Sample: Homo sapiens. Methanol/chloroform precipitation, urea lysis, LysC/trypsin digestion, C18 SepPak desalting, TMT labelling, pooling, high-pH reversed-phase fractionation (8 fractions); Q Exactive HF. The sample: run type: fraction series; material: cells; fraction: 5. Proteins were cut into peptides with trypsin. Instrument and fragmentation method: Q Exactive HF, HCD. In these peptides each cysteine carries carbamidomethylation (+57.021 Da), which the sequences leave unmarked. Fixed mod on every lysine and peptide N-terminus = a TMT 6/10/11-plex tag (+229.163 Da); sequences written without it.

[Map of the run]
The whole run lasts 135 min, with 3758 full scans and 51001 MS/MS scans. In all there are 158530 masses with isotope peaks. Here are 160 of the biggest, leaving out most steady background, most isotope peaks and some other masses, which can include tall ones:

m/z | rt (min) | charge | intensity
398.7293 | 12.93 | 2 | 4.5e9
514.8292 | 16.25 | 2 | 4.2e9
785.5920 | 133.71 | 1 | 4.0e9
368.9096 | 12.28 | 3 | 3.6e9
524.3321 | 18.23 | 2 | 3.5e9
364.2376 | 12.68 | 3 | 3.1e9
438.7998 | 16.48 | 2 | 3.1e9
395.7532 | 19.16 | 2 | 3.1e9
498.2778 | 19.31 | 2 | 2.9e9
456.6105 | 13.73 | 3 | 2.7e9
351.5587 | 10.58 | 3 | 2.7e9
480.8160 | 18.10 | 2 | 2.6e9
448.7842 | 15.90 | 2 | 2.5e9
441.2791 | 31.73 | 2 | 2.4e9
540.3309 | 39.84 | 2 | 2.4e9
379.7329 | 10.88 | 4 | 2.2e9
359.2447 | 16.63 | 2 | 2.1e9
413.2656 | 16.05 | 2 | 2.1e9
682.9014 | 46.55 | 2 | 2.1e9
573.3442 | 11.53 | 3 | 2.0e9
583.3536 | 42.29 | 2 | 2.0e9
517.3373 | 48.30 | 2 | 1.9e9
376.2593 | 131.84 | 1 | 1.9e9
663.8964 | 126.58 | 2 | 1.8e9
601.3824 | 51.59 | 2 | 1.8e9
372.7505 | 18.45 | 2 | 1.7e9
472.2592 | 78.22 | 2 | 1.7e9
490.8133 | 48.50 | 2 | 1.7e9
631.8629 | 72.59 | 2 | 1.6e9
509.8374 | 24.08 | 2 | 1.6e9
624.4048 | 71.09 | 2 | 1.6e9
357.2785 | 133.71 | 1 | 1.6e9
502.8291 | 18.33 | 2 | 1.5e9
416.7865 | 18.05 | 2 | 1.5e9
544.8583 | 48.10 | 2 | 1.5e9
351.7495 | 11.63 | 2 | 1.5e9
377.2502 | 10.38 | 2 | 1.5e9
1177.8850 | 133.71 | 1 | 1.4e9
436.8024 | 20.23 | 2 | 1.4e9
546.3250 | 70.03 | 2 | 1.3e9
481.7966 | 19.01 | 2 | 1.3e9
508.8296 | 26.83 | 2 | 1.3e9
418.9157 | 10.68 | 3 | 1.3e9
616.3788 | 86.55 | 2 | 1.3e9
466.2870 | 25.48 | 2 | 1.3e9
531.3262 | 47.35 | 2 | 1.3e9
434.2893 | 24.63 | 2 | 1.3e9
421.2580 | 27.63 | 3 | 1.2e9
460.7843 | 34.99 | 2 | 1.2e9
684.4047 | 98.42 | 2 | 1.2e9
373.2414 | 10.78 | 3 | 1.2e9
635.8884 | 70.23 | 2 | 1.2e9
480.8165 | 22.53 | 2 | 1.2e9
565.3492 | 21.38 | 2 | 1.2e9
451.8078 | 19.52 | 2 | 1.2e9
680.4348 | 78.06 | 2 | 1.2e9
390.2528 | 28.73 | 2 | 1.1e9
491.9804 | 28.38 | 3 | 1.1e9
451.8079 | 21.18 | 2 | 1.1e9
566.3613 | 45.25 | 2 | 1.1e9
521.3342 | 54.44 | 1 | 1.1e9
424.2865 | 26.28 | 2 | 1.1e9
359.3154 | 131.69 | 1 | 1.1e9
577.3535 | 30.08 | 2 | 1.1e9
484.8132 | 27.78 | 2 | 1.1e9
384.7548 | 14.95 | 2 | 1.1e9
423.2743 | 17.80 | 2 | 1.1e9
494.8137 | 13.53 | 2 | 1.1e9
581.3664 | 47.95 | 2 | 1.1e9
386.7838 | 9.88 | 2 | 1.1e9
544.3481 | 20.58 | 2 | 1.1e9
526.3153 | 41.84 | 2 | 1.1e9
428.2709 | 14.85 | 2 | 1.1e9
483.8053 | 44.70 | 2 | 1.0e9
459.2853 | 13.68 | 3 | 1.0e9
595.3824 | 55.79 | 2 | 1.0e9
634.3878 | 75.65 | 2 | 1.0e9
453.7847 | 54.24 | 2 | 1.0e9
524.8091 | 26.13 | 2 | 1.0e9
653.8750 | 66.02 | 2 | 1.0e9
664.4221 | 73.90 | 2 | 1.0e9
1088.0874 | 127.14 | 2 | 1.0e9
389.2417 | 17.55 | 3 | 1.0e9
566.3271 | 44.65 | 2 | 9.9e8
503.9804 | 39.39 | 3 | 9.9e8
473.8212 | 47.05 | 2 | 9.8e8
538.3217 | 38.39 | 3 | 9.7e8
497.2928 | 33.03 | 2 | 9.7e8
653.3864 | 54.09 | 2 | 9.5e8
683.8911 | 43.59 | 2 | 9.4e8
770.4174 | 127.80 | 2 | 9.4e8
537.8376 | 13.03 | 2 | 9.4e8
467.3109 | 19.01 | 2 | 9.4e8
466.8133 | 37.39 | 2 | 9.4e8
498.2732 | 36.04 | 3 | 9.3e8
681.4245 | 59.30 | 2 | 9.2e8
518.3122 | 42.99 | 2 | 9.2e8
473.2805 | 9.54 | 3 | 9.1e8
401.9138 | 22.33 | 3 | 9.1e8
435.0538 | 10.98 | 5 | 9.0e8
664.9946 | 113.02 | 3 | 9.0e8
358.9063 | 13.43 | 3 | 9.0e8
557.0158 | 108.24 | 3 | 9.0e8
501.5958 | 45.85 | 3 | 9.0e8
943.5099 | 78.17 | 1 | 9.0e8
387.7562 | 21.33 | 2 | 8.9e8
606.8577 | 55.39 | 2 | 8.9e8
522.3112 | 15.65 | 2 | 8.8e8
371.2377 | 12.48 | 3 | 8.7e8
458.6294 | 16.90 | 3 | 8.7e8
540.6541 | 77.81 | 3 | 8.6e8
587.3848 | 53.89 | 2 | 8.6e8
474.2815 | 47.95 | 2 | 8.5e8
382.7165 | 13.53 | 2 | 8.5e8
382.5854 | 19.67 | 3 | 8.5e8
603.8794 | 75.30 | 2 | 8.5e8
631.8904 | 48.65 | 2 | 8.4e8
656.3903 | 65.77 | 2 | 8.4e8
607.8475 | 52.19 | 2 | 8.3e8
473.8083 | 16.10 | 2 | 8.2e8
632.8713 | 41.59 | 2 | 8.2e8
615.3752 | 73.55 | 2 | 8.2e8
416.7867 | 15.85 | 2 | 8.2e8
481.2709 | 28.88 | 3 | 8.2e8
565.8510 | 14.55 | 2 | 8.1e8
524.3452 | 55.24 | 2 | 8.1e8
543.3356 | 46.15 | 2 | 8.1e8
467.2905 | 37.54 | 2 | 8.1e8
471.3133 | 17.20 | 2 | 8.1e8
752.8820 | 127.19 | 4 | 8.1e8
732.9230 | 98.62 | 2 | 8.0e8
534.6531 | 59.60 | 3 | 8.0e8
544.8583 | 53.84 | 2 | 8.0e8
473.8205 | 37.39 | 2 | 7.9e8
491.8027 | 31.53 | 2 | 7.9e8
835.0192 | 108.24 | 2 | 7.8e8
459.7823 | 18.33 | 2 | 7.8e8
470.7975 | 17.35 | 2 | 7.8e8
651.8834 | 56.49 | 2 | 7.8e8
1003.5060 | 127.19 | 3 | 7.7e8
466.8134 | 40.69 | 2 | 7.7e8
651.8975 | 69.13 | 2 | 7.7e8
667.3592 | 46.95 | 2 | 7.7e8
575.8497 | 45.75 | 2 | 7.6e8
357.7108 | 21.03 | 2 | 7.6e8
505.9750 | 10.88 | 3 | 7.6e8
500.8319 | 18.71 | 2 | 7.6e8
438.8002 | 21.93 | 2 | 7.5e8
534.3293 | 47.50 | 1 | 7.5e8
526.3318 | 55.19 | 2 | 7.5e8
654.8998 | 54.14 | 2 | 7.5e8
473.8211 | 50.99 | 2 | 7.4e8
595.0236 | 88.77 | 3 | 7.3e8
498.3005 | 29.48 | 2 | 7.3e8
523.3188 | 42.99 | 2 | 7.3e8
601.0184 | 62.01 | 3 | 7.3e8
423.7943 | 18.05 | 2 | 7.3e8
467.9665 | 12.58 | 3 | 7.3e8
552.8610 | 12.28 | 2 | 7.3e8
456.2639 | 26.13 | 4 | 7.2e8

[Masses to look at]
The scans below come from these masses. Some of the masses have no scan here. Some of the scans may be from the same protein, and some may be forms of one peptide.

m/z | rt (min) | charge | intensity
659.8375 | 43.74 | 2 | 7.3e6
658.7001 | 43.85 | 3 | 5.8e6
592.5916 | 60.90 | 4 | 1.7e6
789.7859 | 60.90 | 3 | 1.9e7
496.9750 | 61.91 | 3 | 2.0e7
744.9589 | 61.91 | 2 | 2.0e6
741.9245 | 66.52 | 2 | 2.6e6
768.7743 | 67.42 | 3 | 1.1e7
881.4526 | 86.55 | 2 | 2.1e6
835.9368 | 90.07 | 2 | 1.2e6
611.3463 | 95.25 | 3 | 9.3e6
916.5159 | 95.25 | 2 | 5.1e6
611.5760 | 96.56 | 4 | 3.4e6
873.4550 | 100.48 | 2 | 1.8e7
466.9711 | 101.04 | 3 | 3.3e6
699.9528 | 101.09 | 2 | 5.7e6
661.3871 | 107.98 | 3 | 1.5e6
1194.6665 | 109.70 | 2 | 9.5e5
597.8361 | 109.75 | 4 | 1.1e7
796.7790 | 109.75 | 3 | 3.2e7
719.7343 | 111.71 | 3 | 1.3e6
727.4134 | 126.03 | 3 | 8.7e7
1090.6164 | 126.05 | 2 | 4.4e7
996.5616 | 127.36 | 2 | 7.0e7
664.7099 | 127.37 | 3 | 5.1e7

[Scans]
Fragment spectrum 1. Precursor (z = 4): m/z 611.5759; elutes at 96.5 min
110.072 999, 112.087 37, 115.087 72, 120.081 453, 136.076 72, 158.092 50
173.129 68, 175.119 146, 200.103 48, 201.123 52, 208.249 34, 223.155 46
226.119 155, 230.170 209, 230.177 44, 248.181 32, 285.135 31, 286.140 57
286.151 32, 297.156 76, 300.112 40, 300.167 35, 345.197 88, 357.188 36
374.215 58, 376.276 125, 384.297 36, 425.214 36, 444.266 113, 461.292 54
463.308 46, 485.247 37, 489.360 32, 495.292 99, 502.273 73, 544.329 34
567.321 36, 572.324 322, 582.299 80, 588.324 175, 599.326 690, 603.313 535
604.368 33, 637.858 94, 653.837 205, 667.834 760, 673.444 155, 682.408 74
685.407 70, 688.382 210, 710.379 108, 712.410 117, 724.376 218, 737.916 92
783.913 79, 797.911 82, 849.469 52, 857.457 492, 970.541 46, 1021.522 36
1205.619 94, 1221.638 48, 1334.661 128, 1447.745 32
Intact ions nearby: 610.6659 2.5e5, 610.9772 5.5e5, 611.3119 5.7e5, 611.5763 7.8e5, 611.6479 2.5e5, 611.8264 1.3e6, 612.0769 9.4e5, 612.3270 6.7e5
ID: ALREPYMDEIFHLPQAQR, probability 99%
Protein: Dol-P-Glc:Glc(2)Man(9)GlcNAc(2)-PP-Dol alpha-1,2-glucosyltransferase (ALG10, Q5BKT4) (or a close relative)
Marked peaks: Imm-H = 110.072, Imm-R-NH3 = 112.087, Imm-F = 120.081, Imm-Y = 136.076, y(1)-NH3 = 158.092, y(1) = 175.119, int QA = 200.103, int PQ = 226.119, intact tag = 230.170, int FH = 285.135, y(2)-NH3 = 286.151, int PQA = 297.156, y(5)++ = 300.167, y(3)-NH3 = 357.188, y(3) = 374.215, int PQAQ = 425.214, y(4)-NH3 = 485.247, y(4) = 502.273, y(5)-NH3 = 582.299, y(5) = 599.326, b(8)++ = 603.313, b(9)++ = 667.834, b(4)-NH3 = 682.408, y(6) = 712.410, b(10)++ = 724.376, b(11)++ = 797.911, y(7) = 849.469, b(8) = 1205.619, y(10)-NH3 = 1221.638, b(9) = 1334.661, b(10) = 1447.745
Likely also present: DVQIGDIVTVGECRPLSK (4+), giving y(1) = 376.276, b(2) = 444.266, y(2) = 463.308, b(3) = 572.324, y(4) = 673.444, b(4) = 685.407, b(6) = 857.457, b(7) = 970.541

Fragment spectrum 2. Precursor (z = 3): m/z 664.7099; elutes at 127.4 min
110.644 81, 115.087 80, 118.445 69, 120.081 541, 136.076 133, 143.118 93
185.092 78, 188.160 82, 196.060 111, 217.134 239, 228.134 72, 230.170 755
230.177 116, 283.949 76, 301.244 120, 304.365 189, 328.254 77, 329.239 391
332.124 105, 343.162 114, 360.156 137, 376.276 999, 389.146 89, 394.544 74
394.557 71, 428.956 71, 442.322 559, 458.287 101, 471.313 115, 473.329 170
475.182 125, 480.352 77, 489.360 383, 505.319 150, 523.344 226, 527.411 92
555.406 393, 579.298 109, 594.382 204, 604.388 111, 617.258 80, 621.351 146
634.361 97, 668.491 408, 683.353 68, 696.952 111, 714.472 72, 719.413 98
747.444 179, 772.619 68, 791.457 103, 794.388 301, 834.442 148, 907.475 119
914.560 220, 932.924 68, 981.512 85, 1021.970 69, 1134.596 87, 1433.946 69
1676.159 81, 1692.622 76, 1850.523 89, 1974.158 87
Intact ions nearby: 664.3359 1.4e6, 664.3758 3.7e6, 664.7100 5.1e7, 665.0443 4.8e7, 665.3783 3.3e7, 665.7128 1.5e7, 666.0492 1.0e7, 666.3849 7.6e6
ID: VIILMDPFDDDLK, probability 99%
Protein: Long-chain-fatty-acid--CoA ligase 5 (ACSL5, Q9ULC5)
Marked peaks: Imm-F = 120.081, intact tag = 230.170, a(1) = 301.244, b(1) = 329.239, int DPF = 360.156, y(1) = 376.276, b(2) = 442.322, int DPFD = 475.182, y(2) = 489.360, a(3) = 527.411, b(3) = 555.406, y(3) = 604.388, b(4) = 668.491, y(4) = 719.413, y(5) = 834.442, b(6) = 914.560, y(6) = 981.512

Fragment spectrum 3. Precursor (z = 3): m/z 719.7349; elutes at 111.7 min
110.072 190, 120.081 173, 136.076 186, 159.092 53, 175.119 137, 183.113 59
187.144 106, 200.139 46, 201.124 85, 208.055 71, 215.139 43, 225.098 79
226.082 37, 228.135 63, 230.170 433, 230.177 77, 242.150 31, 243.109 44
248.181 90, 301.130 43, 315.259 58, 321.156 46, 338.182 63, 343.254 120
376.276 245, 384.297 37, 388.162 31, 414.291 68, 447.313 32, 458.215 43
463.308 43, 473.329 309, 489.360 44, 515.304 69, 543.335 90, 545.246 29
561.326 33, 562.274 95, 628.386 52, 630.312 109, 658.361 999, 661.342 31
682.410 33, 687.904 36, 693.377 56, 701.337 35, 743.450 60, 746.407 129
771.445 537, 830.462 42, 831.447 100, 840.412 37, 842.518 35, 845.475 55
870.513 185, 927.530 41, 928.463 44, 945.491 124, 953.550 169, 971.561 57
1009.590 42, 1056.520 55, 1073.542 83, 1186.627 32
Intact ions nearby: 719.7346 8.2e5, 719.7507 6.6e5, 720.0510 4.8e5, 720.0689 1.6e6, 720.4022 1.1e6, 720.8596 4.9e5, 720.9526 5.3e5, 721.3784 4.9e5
ID: IAEDLVTLQNLGVSHYR, probability 99%
Protein: Lactase/phlorizin hydrolase (LCT, P09848)
Marked peaks: Imm-H = 110.072, Imm-Y = 136.076, y(1) = 175.119, int VT-H2O = 183.113, int TL-CO = 187.144, int NL-CO = 200.139, int VT = 201.124, int TL = 215.139, int SH = 225.098, int NL = 228.135, intact tag = 230.170, int LQ = 242.150, int QN = 243.109, int HY = 301.130, a(1) = 315.259, y(2)-NH3 = 321.156, y(2) = 338.182, b(1) = 343.254, int SHY = 388.162, b(2) = 414.291, y(3)-NH3 = 458.215, b(3) = 543.335, y(4)-NH3 = 545.246, y(4) = 562.274, b(4) = 658.361, y(5) = 661.342, y(6)-NH3 = 701.337, a(5) = 743.450, b(5) = 771.445, y(7) = 831.447, a(6) = 842.518, b(6) = 870.513, y(8)-NH3 = 928.463, y(8) = 945.491, b(7)-H2O = 953.550, b(7) = 971.561, y(9)-NH3 = 1056.520, y(9) = 1073.542, y(10) = 1186.627

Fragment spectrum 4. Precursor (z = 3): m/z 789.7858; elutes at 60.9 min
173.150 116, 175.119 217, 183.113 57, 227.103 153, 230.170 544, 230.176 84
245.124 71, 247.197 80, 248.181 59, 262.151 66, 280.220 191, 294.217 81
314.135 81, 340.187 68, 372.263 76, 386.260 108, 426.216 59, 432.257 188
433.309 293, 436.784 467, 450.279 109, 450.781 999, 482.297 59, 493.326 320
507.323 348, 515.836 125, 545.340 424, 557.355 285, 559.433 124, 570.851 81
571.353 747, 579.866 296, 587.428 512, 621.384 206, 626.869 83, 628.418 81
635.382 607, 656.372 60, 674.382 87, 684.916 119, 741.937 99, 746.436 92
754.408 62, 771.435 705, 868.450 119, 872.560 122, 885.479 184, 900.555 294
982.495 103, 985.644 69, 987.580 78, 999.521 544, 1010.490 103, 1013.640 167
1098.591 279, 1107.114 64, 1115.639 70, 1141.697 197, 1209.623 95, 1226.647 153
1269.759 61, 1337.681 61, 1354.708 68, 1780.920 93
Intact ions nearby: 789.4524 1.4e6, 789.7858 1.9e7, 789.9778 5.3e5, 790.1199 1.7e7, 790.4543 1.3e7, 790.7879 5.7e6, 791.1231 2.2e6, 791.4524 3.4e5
ID: KPSEIQQVNNPELGLSR, probability 99%
Protein: Palladin (PALLD, Q8WX93)
Marked peaks: y(1) = 175.119, int PE = 227.103, intact tag = 230.170, y(2)-NH3 = 245.124, y(2) = 262.151, b(1)++ = 294.217, int PSE = 314.135, int PEL = 340.187, b(3)++ = 386.260, y(4) = 432.257, b(4)++ = 450.781, b(5)++ = 507.323, y(5) = 545.340, a(1) = 559.433, b(6)++ = 571.353, b(1) = 587.428, b(7)-NH3++ = 626.869, b(7)++ = 635.382, y(6)-H2O = 656.372, y(6) = 674.382, b(8)++ = 684.916, b(9)++ = 741.937, y(7)-NH3 = 754.408, y(7) = 771.435, y(8)-NH3 = 868.450, a(4) = 872.560, y(8) = 885.479, b(4) = 900.555, y(9)-NH3 = 982.495, a(5) = 985.644, y(9) = 999.521, b(5) = 1013.640, y(10) = 1098.591, b(6) = 1141.697, y(11)-NH3 = 1209.623, y(11) = 1226.647, b(7) = 1269.759, y(12)-NH3 = 1337.681, y(12) = 1354.708, y(16) = 1780.920

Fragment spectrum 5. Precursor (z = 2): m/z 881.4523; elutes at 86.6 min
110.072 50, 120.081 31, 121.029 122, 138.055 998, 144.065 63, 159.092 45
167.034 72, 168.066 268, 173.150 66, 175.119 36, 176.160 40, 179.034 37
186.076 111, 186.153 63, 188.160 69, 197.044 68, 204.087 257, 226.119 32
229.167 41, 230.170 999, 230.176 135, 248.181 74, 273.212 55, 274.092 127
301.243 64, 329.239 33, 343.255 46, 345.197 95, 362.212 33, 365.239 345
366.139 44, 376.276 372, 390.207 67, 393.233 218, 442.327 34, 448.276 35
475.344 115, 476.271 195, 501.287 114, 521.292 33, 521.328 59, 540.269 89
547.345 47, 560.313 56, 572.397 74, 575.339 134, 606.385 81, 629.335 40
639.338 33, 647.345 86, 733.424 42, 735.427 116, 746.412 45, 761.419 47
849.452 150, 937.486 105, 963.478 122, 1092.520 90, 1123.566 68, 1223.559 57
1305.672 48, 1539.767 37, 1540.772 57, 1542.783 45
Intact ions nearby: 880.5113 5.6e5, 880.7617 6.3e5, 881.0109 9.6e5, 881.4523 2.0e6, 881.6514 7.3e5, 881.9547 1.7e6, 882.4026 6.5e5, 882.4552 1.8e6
ID: YM[+15.9949]VWSDEMVK, probability 99%
Protein: GDP-fucose protein O-fucosyltransferase 1 (POFUT1, Q9H488)
Marked peaks: Imm-W = 159.092, intact tag = 230.170, a(1) = 365.239, y(1) = 376.276, b(1) = 393.233, y(2) = 475.344, b(2)-CH4SO = 476.271, b(2) = 540.269, b(3)-CH4SO = 575.339, y(3) = 606.385, b(3) = 639.338, y(4) = 735.427, b(4)-CH4SO = 761.419, precursor-CH4SO++ = 849.452, y(6) = 937.486, b(6)-CH4SO = 963.478, b(7)-CH4SO = 1092.520, y(7) = 1123.566, b(8)-CH4SO = 1223.559, y(9)-CH4SO = 1305.672

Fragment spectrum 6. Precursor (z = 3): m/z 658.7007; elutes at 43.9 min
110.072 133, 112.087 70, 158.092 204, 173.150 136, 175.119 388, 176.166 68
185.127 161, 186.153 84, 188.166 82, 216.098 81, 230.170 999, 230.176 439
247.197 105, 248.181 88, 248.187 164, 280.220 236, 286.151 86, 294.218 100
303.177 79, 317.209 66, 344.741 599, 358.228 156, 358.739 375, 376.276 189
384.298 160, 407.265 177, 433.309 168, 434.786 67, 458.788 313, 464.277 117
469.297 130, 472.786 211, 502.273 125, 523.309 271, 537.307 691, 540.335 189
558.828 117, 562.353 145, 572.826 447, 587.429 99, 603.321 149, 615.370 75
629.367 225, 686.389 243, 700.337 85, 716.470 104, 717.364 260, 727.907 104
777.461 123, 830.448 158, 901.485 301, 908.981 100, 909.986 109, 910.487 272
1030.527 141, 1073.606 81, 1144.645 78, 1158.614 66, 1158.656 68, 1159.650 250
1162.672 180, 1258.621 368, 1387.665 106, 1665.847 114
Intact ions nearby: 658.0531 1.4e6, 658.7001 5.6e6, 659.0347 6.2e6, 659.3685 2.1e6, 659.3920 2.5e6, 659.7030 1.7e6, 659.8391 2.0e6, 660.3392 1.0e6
ID: KEPMEALNTAQGAR, probability 99%
Protein: Transmembrane protein 65 (TMEM65, Q6PI78)
Marked peaks: Imm-R-NH3 = 112.087, y(1)-NH3 = 158.092, y(1) = 175.119, int AL = 185.127, int NT = 216.098, intact tag = 230.170, y(3)-NH3 = 286.151, b(1)++ = 294.218, y(3) = 303.177, b(2)++ = 358.739, b(3)++ = 407.265, b(4)-NH3++ = 464.277, b(4)++ = 472.786, y(5) = 502.273, b(5)++ = 537.307, b(6)++ = 572.826, b(1) = 587.429, y(6) = 603.321, b(7)++ = 629.367, b(8)++ = 686.389, y(7)-NH3 = 700.337, b(2) = 716.470, y(7) = 717.364, b(9)-H2O++ = 727.907, y(8) = 830.448, y(9) = 901.485, y(10) = 1030.527, b(5) = 1073.606, b(6) = 1144.645, y(12) = 1258.621, y(13) = 1387.665

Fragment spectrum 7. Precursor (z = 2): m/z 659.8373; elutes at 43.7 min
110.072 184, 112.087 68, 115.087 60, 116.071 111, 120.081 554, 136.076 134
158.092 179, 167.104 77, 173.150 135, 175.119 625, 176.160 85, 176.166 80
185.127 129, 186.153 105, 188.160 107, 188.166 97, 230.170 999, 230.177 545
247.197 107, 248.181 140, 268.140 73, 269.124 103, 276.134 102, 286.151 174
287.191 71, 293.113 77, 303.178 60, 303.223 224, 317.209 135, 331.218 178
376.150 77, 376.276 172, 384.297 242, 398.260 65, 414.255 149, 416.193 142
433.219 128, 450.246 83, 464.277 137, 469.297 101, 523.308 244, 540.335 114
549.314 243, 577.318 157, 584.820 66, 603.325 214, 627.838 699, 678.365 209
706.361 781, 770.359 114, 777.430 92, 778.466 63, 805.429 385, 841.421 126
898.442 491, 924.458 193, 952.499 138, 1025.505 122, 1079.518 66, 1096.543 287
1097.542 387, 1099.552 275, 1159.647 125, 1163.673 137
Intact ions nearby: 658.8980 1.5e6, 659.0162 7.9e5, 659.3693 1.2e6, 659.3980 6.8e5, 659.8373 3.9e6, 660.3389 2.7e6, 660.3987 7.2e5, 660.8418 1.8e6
ID: TM[+15.9949]YEVFQR, probability 99%
Protein: Long-chain-fatty-acid--CoA ligase 5 (ACSL5, Q9ULC5)
Marked peaks: Imm-R-NH3 = 112.087, Imm-F = 120.081, Imm-Y = 136.076, y(1)-NH3 = 158.092, y(1) = 175.119, intact tag = 230.170, y(2)-NH3 = 286.151, y(2) = 303.178, a(1) = 303.223, b(1) = 331.218, b(2)-CH4SO = 414.255, y(3)-NH3 = 433.219, y(3) = 450.246, y(4) = 549.314, b(3)-CH4SO = 577.318, precursor-CH4SO++ = 627.838, b(4)-CH4SO = 706.361, b(4) = 770.359, b(5)-CH4SO = 805.429, y(6) = 841.421, y(7)-CH4SO = 924.458, b(6)-CH4SO = 952.499

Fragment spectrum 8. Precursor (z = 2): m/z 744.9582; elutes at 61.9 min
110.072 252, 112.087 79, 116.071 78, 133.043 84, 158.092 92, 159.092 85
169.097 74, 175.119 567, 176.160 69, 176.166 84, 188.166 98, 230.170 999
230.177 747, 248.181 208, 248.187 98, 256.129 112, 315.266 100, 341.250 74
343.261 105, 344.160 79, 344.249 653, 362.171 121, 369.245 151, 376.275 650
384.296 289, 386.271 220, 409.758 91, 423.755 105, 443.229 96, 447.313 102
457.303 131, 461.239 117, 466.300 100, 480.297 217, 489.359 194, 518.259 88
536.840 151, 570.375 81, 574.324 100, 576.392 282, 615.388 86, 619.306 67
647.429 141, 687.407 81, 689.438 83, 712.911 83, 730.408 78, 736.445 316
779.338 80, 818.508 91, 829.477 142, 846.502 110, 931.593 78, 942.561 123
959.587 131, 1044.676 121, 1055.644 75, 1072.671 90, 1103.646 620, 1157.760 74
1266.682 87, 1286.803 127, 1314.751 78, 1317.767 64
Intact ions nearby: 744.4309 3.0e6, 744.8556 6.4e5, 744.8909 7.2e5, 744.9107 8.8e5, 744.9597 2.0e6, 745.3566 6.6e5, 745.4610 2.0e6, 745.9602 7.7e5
ID: RPYTVILIER, probability 99%
Protein: Ribosome maturation protein SBDS (SBDS, Q9Y3A5)
Marked peaks: Imm-R-NH3 = 112.087, y(1)-NH3 = 158.092, y(1) = 175.119, intact tag = 230.170, int PYT-H2O = 344.160, int PYT = 362.171, b(1) = 386.271, b(5)++ = 423.755, int PYTV = 461.239, b(2)-NH3 = 466.300, b(6)++ = 480.297, b(7)++ = 536.840, int PYTVI = 574.324, int PYTVIL = 687.407, b(4)-NH3 = 730.408, precursor-NH3++ = 736.445, a(5) = 818.508, b(5)-NH3 = 829.477, b(5) = 846.502, a(6) = 931.593, b(6)-NH3 = 942.561, b(6) = 959.587, a(7) = 1044.676, b(7)-NH3 = 1055.644, b(7) = 1072.671, y(9) = 1103.646

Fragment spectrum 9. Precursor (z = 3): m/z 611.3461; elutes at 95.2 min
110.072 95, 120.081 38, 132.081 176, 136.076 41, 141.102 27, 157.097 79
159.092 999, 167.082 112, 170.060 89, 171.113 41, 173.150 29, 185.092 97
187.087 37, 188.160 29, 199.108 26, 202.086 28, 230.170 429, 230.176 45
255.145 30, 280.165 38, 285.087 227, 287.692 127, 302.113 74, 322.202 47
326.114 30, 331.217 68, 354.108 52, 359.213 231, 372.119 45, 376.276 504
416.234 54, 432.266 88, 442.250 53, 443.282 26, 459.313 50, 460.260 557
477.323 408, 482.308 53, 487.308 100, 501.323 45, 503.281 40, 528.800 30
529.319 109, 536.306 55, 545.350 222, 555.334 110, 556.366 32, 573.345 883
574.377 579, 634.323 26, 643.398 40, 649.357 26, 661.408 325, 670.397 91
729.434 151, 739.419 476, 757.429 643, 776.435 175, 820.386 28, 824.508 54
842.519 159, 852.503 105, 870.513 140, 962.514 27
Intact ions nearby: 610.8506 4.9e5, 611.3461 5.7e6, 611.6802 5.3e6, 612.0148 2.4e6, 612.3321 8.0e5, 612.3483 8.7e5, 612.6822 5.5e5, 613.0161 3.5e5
ID: ETLPSIWDSPTK, probability 99%
Protein: Dolichyl-phosphate beta-glucosyltransferase (ALG5, Q9Y673)
Marked peaks: int PS-CO = 157.097, Imm-W = 159.092, int PS-H2O = 167.082, int PT-CO = 171.113, int PS = 185.092, int PT = 199.108, intact tag = 230.170, y(3)++ = 287.692, int WD = 302.113, y(4)-H2O++ = 322.202, a(1) = 331.217, b(1) = 359.213, y(1) = 376.276, a(2) = 432.266, b(2)-H2O = 442.250, y(2)-H2O = 459.313, b(2) = 460.260, y(2) = 477.323, a(3) = 545.350, b(3)-H2O = 555.334, y(3)-H2O = 556.366, b(3) = 573.345, y(3) = 574.377, y(4)-H2O = 643.398, y(4) = 661.408, b(4) = 670.397, a(5) = 729.434, b(5)-H2O = 739.419, b(5) = 757.429, y(5) = 776.435, a(6) = 842.519, b(6)-H2O = 852.503, b(6) = 870.513, y(6) = 962.514

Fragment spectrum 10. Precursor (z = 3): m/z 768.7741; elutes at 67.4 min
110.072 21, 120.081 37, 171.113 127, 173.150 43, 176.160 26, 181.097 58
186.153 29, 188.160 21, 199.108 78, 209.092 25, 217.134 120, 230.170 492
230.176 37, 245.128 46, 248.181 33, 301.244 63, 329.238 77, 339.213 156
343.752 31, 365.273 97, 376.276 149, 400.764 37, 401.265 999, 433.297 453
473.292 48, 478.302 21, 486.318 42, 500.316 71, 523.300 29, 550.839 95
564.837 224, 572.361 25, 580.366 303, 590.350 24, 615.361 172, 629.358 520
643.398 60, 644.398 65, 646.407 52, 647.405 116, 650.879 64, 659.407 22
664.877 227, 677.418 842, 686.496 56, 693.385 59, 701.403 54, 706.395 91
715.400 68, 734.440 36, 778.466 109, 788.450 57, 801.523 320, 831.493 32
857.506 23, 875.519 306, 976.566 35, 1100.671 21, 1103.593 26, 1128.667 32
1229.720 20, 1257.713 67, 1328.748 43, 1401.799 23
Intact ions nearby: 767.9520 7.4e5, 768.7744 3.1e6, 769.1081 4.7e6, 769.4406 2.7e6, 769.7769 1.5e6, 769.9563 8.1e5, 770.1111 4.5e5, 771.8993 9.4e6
ID: VKDPTEEATPTPFGK, probability 99%
Protein: Rab3 GTPase-activating protein non-catalytic subunit (RAB3GAP2, Q9H2M9)
Marked peaks: Imm-F = 120.081, int PT-CO = 171.113, int PT-H2O = 181.097, int PT = 199.108, int PF-CO = 217.134, intact tag = 230.170, int PF = 245.128, a(1) = 301.244, b(1) = 329.238, y(4)++ = 339.213, b(2)++ = 343.752, y(1) = 376.276, b(3)++ = 401.265, y(2) = 433.297, int KD = 473.292, b(5)++ = 500.316, b(6)++ = 564.837, y(3) = 580.366, b(7)++ = 629.358, y(4)-H2O = 659.407, b(8)++ = 664.877, y(4) = 677.418, b(2) = 686.496, b(9)-H2O++ = 706.395, b(9)++ = 715.400, y(5) = 778.466, b(3) = 801.523, y(6)-H2O = 857.506, y(6) = 875.519, y(7) = 976.566, a(6) = 1100.671, b(6) = 1128.667, a(7) = 1229.720, b(7) = 1257.713, b(8) = 1328.748

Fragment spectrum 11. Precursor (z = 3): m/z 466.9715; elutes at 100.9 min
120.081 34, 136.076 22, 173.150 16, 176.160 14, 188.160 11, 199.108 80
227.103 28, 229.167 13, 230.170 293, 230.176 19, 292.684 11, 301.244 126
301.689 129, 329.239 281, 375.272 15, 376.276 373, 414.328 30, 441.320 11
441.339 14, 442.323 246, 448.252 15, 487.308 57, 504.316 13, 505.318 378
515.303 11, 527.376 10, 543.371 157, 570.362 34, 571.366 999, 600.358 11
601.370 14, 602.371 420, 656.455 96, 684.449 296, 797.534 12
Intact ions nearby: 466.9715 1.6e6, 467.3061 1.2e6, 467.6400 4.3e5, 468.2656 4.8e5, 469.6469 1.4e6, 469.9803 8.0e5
ID: VIELLPEK, probability 99%
Protein: Rab3 GTPase-activating protein non-catalytic subunit (RAB3GAP2, Q9H2M9)
Marked peaks: int PE-CO = 199.108, int PE = 227.103, intact tag = 230.170, y(3)-H2O++ = 292.684, a(1) = 301.244, y(3)++ = 301.689, b(1) = 329.239, y(1) = 376.276, a(2) = 414.328, b(2) = 442.323, y(2)-H2O = 487.308, y(2) = 505.318, a(3) = 543.371, b(3) = 571.366, y(3) = 602.371, a(4) = 656.455, b(4) = 684.449, b(5) = 797.534

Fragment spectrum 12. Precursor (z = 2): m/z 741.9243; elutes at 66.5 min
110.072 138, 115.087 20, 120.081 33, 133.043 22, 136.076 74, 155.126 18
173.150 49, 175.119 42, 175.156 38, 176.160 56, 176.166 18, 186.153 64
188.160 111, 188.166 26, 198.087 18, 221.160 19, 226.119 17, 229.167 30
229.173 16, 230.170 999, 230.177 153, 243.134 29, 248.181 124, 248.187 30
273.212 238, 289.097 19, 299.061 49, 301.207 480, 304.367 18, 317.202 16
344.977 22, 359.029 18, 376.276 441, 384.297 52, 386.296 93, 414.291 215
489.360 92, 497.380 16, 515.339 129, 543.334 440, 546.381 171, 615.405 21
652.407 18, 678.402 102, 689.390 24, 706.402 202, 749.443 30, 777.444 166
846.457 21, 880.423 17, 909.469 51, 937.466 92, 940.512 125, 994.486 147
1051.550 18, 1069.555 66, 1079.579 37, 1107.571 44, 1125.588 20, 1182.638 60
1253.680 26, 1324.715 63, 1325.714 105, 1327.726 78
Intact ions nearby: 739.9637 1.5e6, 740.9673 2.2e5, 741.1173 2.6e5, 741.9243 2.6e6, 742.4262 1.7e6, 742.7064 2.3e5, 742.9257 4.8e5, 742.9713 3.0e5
ID: ALEYACGIK, probability 99%
Protein: Phospholysine phosphohistidine inorganic pyrophosphate phosphatase (LHPP, Q9H008)
Marked peaks: Imm-C(cam) = 133.043, Imm-Y = 136.076, intact tag = 230.170, int LE = 243.134, a(1) = 273.212, int ACG = 289.097, b(1) = 301.207, y(1) = 376.276, a(2) = 386.296, b(2) = 414.291, y(2) = 489.360, a(3) = 515.339, b(3) = 543.334, y(3) = 546.381, a(4) = 678.402, y(4)-NH3 = 689.390, b(4) = 706.402, a(6) = 909.469, b(6) = 937.466, y(6) = 940.512, b(7) = 994.486, y(7)-H2O = 1051.550, y(7) = 1069.555, a(8) = 1079.579, b(8) = 1107.571, y(8) = 1182.638

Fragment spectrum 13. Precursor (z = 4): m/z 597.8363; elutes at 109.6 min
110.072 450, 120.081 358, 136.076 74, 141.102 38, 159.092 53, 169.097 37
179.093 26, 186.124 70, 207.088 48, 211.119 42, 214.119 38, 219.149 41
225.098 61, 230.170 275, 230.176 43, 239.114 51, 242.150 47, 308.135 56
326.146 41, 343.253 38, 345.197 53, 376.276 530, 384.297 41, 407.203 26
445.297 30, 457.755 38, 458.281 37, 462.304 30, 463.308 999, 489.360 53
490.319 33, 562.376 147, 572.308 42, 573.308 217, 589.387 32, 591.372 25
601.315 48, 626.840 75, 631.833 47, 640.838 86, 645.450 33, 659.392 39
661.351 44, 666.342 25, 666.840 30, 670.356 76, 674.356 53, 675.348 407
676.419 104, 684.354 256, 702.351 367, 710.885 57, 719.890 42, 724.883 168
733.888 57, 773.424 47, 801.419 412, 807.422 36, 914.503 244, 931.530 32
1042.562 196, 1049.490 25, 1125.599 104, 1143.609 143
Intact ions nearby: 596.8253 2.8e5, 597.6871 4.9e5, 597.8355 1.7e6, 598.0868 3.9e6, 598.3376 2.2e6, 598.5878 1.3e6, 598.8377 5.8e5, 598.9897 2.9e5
ID: DLDEVLQTHSVFVNVSK, probability 99%
Protein: Ribosome maturation protein SBDS (SBDS, Q9Y3A5)
Marked peaks: Imm-H = 110.072, Imm-F = 120.081, int VN-CO = 186.124, int HS-H2O = 207.088, int TH-CO = 211.119, int VN = 214.119, int HS = 225.098, intact tag = 230.170, int TH = 239.114, int LQ = 242.150, int THS-H2O = 308.135, int THS = 326.146, b(1) = 345.197, y(1) = 376.276, y(2)-H2O = 445.297, b(2) = 458.281, y(2) = 463.308, y(3) = 562.376, b(3) = 573.308, b(9)-H2O++ = 631.833, b(9)++ = 640.838, y(4)-NH3 = 659.392, a(4) = 674.356, b(10)-H2O++ = 675.348, y(4) = 676.419, b(10)++ = 684.354, b(4) = 702.351, b(11)-H2O++ = 724.883, b(11)++ = 733.888, a(5) = 773.424, b(5) = 801.419, b(12)++ = 807.422, b(6) = 914.503, b(7) = 1042.562, b(8)-H2O = 1125.599, b(8) = 1143.609

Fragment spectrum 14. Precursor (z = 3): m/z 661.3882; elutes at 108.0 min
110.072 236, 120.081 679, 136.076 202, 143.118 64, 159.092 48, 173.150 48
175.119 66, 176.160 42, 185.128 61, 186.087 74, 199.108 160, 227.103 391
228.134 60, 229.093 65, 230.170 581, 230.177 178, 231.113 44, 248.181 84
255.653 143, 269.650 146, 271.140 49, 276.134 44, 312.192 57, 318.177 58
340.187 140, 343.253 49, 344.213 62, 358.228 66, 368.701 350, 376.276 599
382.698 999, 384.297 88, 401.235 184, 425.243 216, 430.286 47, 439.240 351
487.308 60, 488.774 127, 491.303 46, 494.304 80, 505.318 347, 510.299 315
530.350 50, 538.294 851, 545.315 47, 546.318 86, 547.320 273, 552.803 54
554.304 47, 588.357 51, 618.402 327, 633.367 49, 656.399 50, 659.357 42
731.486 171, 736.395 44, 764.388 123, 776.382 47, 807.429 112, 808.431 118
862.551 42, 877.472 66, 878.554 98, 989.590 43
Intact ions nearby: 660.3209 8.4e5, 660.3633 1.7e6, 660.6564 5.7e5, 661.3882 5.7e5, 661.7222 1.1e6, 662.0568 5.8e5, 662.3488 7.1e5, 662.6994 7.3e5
ID: NGHPEIVQFLLEK, probability 99%
Protein: NAD-capped RNA hydrolase NUDT12 (NUDT12, Q9BQG2)
Marked peaks: Imm-H = 110.072, Imm-F = 120.081, int PE-CO = 199.108, int PE = 227.103, int VQ = 228.134, intact tag = 230.170, b(3)++ = 269.650, int QF = 276.134, b(4)++ = 318.177, int PEI = 340.187, b(1) = 344.213, y(1) = 376.276, b(5)++ = 382.698, b(2) = 401.235, b(6)++ = 439.240, y(2)-H2O = 487.308, b(7)++ = 488.774, y(2) = 505.318, a(3) = 510.299, b(3) = 538.294, b(8)++ = 552.803, y(3) = 618.402, y(4) = 731.486, a(5) = 736.395, b(5) = 764.388, b(6) = 877.472, y(5) = 878.554, y(6)-NH3 = 989.590

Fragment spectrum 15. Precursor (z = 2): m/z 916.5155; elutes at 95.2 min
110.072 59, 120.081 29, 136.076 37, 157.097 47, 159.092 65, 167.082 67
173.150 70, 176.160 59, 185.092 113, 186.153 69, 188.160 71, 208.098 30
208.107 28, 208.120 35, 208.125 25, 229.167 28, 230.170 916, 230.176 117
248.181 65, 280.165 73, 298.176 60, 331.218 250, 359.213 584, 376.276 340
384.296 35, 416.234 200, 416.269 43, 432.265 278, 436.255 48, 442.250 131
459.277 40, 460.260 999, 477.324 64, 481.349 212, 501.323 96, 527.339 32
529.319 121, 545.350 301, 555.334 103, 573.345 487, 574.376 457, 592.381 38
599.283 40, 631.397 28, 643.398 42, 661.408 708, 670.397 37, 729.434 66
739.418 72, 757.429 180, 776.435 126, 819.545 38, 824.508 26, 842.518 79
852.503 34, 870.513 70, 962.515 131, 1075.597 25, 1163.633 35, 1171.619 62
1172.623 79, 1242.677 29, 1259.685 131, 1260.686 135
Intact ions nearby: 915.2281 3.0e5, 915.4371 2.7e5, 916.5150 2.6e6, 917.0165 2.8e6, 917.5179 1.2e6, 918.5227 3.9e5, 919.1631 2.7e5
Same neutral mass as scan 9, at another charge and at about the same time. Recurring here: that scan's b(5), b(6), y(1), y(2), y(3), y(4), y(5) and y(6).
ID: ETLPSIWDSPTK, probability 99%
Protein: Dolichyl-phosphate beta-glucosyltransferase (ALG5, Q9Y673)
Marked peaks: int PS-CO = 157.097, Imm-W = 159.092, int PS-H2O = 167.082, int PS = 185.092, intact tag = 230.170, int LPS-H2O = 280.165, int LPS = 298.176, a(1) = 331.218, b(1) = 359.213, y(1) = 376.276, a(2) = 432.265, b(2)-H2O = 442.250, b(2) = 460.260, y(2) = 477.324, a(3) = 545.350, b(3)-H2O = 555.334, b(3) = 573.345, y(3) = 574.376, int PSIWD = 599.283, y(4)-H2O = 643.398, y(4) = 661.408, b(4) = 670.397, a(5) = 729.434, b(5)-H2O = 739.418, b(5) = 757.429, y(5) = 776.435, a(6) = 842.518, b(6)-H2O = 852.503, b(6) = 870.513, y(6) = 962.515, y(7) = 1075.597, b(8) = 1171.619, b(8) isotope = 1172.623, y(9) = 1259.685, y(9) isotope = 1260.686

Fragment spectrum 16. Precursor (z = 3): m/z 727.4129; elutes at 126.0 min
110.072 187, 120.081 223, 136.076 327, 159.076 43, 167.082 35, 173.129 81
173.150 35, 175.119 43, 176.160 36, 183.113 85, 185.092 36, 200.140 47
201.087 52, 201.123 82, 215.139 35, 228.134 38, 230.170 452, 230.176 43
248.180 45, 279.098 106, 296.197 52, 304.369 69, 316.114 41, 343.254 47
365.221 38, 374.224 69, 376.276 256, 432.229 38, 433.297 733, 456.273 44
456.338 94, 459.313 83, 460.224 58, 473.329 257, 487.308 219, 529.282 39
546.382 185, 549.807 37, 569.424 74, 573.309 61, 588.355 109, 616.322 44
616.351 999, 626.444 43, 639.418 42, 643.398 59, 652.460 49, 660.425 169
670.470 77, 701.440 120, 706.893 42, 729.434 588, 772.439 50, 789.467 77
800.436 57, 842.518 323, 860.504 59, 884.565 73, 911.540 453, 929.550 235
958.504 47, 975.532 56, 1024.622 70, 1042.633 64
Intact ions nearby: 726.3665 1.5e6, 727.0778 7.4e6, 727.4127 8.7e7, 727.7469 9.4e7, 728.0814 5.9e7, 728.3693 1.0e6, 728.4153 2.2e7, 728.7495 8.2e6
ID: SGIEILSLYDAENLGK, probability 99%
Protein: Long-chain-fatty-acid--CoA ligase 5 (ACSL5, Q9ULC5)
Marked peaks: Imm-Y = 136.076, int LS-CO = 173.129, int LS-H2O = 183.113, int NL-CO = 200.140, int AE = 201.087, int LS = 201.123, int NL = 228.134, intact tag = 230.170, int YD = 279.098, int DAE = 316.114, b(2) = 374.224, y(1) = 376.276, y(2) = 433.297, a(3) = 459.313, b(3) = 487.308, y(3) = 546.382, a(4) = 588.355, b(4) = 616.351, y(4)-NH3 = 643.398, y(4) = 660.425, a(5) = 701.440, b(5) = 729.434, y(5)-NH3 = 772.439, y(5) = 789.467, b(6) = 842.518, y(6) = 860.504, b(7)-H2O = 911.540, b(7) = 929.550, y(7)-NH3 = 958.504, y(7) = 975.532, b(8)-H2O = 1024.622, b(8) = 1042.633

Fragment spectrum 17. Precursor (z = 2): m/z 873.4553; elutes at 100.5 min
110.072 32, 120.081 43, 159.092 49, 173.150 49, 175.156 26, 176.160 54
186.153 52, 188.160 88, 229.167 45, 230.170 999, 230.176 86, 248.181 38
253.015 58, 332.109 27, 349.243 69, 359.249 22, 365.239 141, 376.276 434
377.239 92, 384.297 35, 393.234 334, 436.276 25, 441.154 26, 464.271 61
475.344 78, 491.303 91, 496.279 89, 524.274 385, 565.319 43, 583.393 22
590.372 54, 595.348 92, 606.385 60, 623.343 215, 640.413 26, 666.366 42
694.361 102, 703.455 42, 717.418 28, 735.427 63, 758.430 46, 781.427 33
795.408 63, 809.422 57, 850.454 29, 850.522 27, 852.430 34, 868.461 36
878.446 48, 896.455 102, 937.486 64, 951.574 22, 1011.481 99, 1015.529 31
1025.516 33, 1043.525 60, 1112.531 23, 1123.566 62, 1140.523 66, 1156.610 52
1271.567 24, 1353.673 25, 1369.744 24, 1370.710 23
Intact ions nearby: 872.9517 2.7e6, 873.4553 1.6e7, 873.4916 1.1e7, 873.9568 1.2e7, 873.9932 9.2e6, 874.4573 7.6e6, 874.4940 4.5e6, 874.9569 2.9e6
Relative to scan 5, this peptide measures about 15.99 Da lighter. Shared peaks include that scan's b(1), y(1), y(2), y(3), y(4), y(6) and y(7). Moved by the same mass: scan 5's b(2) to 524.274, b(3) to 623.343.
ID: YMVWSDEMVK, probability 99%
Protein: GDP-fucose protein O-fucosyltransferase 1 (POFUT1, Q9H488)
Marked peaks: Imm-W = 159.092, intact tag = 230.170, int SDE = 332.109, y(1)-NH3 = 359.249, a(1) = 365.239, y(1) = 376.276, b(1) = 393.234, y(2) = 475.344, a(2) = 496.279, b(2) = 524.274, a(3) = 595.348, y(3) = 606.385, b(3) = 623.343, y(4)-H2O = 717.418, y(4) = 735.427, a(4) = 781.427, b(4) = 809.422, y(5) = 850.454, a(5) = 868.461, b(5)-H2O = 878.446, b(5) = 896.455, y(6) = 937.486, b(6) = 1011.481, a(7) = 1112.531, y(7) = 1123.566, b(7) = 1140.523, b(8) = 1271.567, y(9) = 1353.673
Likely also present: FSTETTFLVDK (2+), giving b(2) = 464.271, y(2) = 491.303, b(3) = 565.319, y(3) = 590.372, b(4) = 694.361, y(4) = 703.455, b(5) = 795.408, y(5) = 850.522, y(6) = 951.574, b(7) = 1043.525, b(8) = 1156.610, y(10) = 1369.744, b(10) = 1370.710

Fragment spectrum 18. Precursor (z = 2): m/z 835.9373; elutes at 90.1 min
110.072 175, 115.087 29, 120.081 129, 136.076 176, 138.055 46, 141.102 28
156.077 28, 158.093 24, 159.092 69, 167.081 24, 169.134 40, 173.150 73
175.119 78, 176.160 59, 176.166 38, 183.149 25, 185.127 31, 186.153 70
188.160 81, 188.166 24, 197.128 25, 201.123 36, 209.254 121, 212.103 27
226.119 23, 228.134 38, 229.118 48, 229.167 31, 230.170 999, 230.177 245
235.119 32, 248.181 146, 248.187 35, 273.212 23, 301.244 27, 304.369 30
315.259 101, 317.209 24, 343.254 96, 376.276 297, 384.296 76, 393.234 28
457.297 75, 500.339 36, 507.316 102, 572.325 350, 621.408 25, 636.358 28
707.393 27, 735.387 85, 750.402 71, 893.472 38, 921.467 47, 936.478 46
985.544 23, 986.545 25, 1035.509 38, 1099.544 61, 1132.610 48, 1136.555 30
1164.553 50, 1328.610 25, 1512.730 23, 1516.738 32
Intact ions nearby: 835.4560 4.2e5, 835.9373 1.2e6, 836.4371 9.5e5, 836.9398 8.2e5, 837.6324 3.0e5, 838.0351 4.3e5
ID: LNDYWNEMK, probability 99%
Protein: MORC family CW-type zinc finger protein 3 (MORC3, Q14149)
Marked peaks: Imm-Y = 136.076, Imm-W = 159.092, intact tag = 230.170, a(1) = 315.259, b(1) = 343.254, y(1) = 376.276, b(2) = 457.297, y(2) = 507.316, b(3) = 572.325, y(3) = 636.358, a(4) = 707.393, b(4) = 735.387, y(4) = 750.402, a(5) = 893.472, b(5) = 921.467, y(5) = 936.478, b(6) = 1035.509, y(6) = 1099.544, a(7) = 1136.555, b(7) = 1164.553, y(8) = 1328.610

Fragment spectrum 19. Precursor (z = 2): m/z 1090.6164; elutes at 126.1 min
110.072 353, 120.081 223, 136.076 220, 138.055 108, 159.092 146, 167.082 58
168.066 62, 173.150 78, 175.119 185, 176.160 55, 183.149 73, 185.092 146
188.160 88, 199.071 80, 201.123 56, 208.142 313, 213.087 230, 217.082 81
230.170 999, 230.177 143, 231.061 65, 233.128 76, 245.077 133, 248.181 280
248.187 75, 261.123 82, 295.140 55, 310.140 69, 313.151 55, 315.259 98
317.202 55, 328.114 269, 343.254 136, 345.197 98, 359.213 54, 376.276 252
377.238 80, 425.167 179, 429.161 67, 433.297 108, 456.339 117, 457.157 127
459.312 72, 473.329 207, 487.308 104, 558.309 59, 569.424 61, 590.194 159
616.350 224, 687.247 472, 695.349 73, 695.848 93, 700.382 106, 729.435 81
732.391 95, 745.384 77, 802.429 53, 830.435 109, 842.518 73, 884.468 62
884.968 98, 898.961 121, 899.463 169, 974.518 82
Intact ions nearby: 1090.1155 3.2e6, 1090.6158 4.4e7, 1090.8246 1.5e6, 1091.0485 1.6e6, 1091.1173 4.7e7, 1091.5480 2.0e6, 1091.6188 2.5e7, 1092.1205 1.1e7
Same neutral mass as scan 16, in a different charge state and at about the same time. Recurring here: scan 16's b(3), b(4), b(5), b(6), y(1) and y(2).
ID: SGIEILSLYDAENLGK, probability 90%
Protein: Long-chain-fatty-acid--CoA ligase 5 (ACSL5, Q9ULC5)
Marked peaks: Imm-Y = 136.076, intact tag = 230.170, b(1) = 317.202, y(1) = 376.276, y(2) = 433.297, a(3) = 459.312, b(3) = 487.308, b(4) = 616.350, b(5) = 729.435, b(6) = 842.518

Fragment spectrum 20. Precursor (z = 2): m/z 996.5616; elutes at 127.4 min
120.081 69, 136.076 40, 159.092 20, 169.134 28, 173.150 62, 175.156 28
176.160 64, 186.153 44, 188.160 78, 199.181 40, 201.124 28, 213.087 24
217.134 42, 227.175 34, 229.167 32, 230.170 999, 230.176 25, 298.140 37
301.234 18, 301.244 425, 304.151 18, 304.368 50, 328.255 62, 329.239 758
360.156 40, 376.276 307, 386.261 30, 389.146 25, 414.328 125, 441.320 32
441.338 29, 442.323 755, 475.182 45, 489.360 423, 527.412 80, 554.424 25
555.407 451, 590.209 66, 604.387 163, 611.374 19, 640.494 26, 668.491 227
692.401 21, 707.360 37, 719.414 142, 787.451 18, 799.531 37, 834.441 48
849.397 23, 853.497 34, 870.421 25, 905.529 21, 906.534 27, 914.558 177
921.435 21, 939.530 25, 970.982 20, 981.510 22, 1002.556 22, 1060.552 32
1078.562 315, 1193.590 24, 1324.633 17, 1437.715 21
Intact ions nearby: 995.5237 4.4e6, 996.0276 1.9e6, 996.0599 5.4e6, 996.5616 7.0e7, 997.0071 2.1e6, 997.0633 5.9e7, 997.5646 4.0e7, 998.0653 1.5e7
Same neutral mass as scan 2, in a different charge state and at about the same time. The peaks in common include scan 2's b(4), b(6), y(1), y(2), y(3), y(4), y(5) and y(6).
ID: VIILMDPFDDDLK, probability 99%
Protein: Long-chain-fatty-acid--CoA ligase 5 (ACSL5, Q9ULC5)
Marked peaks: Imm-F = 120.081, int II-CO = 199.181, int DP = 213.087, int II = 227.175, intact tag = 230.170, a(1) = 301.244, b(1) = 329.239, int LMD = 360.156, y(1) = 376.276, a(2) = 414.328, b(2) = 442.323, int DPFD = 475.182, y(2) = 489.360, a(3) = 527.412, b(3) = 555.407, int PFDDD = 590.209, y(3) = 604.387, a(4) = 640.494, b(4) = 668.491, y(4) = 719.414, b(5) = 799.531, y(5) = 834.441, b(6) = 914.558, y(6) = 981.510, y(7)-H2O = 1060.552, y(7) = 1078.562, y(8) = 1193.590, y(9) = 1324.633, y(10) = 1437.715

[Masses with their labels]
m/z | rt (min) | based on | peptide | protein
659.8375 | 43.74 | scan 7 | TM[+15.9949]YEVFQR | ACSL5
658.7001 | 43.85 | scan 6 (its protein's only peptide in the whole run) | KEPMEALNTAQGAR | TMEM65 (rests on one peptide)
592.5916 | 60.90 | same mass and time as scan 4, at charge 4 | KPSEIQQVNNPELGLSR | PALLD
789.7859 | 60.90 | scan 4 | KPSEIQQVNNPELGLSR | PALLD
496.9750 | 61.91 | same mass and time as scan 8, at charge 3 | RPYTVILIER | SBDS
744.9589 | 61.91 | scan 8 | RPYTVILIER | SBDS
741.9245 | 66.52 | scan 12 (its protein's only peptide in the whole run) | ALEYACGIK | LHPP (rests on one peptide)
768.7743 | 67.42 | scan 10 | VKDPTEEATPTPFGK | RAB3GAP2
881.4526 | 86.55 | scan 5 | YM[+15.9949]VWSDEMVK | POFUT1
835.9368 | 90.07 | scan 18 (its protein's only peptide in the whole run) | LNDYWNEMK | MORC3 (rests on one peptide)
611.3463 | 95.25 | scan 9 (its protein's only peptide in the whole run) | ETLPSIWDSPTK | ALG5 (rests on one peptide)
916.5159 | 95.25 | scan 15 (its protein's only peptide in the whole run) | ETLPSIWDSPTK | ALG5 (rests on one peptide)
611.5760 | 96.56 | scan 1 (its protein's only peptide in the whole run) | ALREPYMDEIFHLPQAQR | ALG10 (or a close relative) (rests on one peptide)
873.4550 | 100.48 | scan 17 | YMVWSDEMVK | POFUT1
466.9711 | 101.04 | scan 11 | VIELLPEK | RAB3GAP2
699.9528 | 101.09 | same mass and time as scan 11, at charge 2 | VIELLPEK | RAB3GAP2
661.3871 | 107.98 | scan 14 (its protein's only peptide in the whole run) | NGHPEIVQFLLEK | NUDT12 (rests on one peptide)
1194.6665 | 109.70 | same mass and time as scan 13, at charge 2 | DLDEVLQTHSVFVNVSK | SBDS
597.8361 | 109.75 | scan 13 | DLDEVLQTHSVFVNVSK | SBDS
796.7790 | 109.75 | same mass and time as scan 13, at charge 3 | DLDEVLQTHSVFVNVSK | SBDS
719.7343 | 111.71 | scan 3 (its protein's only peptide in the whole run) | IAEDLVTLQNLGVSHYR | LCT (rests on one peptide)
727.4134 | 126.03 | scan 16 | SGIEILSLYDAENLGK | ACSL5
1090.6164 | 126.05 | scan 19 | SGIEILSLYDAENLGK | ACSL5
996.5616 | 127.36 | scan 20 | VIILMDPFDDDLK | ACSL5
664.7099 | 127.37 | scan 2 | VIILMDPFDDDLK | ACSL5

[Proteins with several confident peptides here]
- Scans 2, 7, 16, 19 and 20: 3 peptides of Long-chain-fatty-acid--CoA ligase 5 (ACSL5, Q9ULC5). These scans cover residues 76-83, 208-220 and 226-241 of its 683 residues.
- Scans 8 and 13: 2 peptides of Ribosome maturation protein SBDS (SBDS, Q9Y3A5). These scans cover residues 46-62 and 126-135 of its 250 residues.
- Scans 10 and 11: 2 peptides of Rab3 GTPase-activating protein non-catalytic subunit (RAB3GAP2, Q9H2M9). These scans cover residues 1234-1248 and 1364-1371 of its 1393 residues.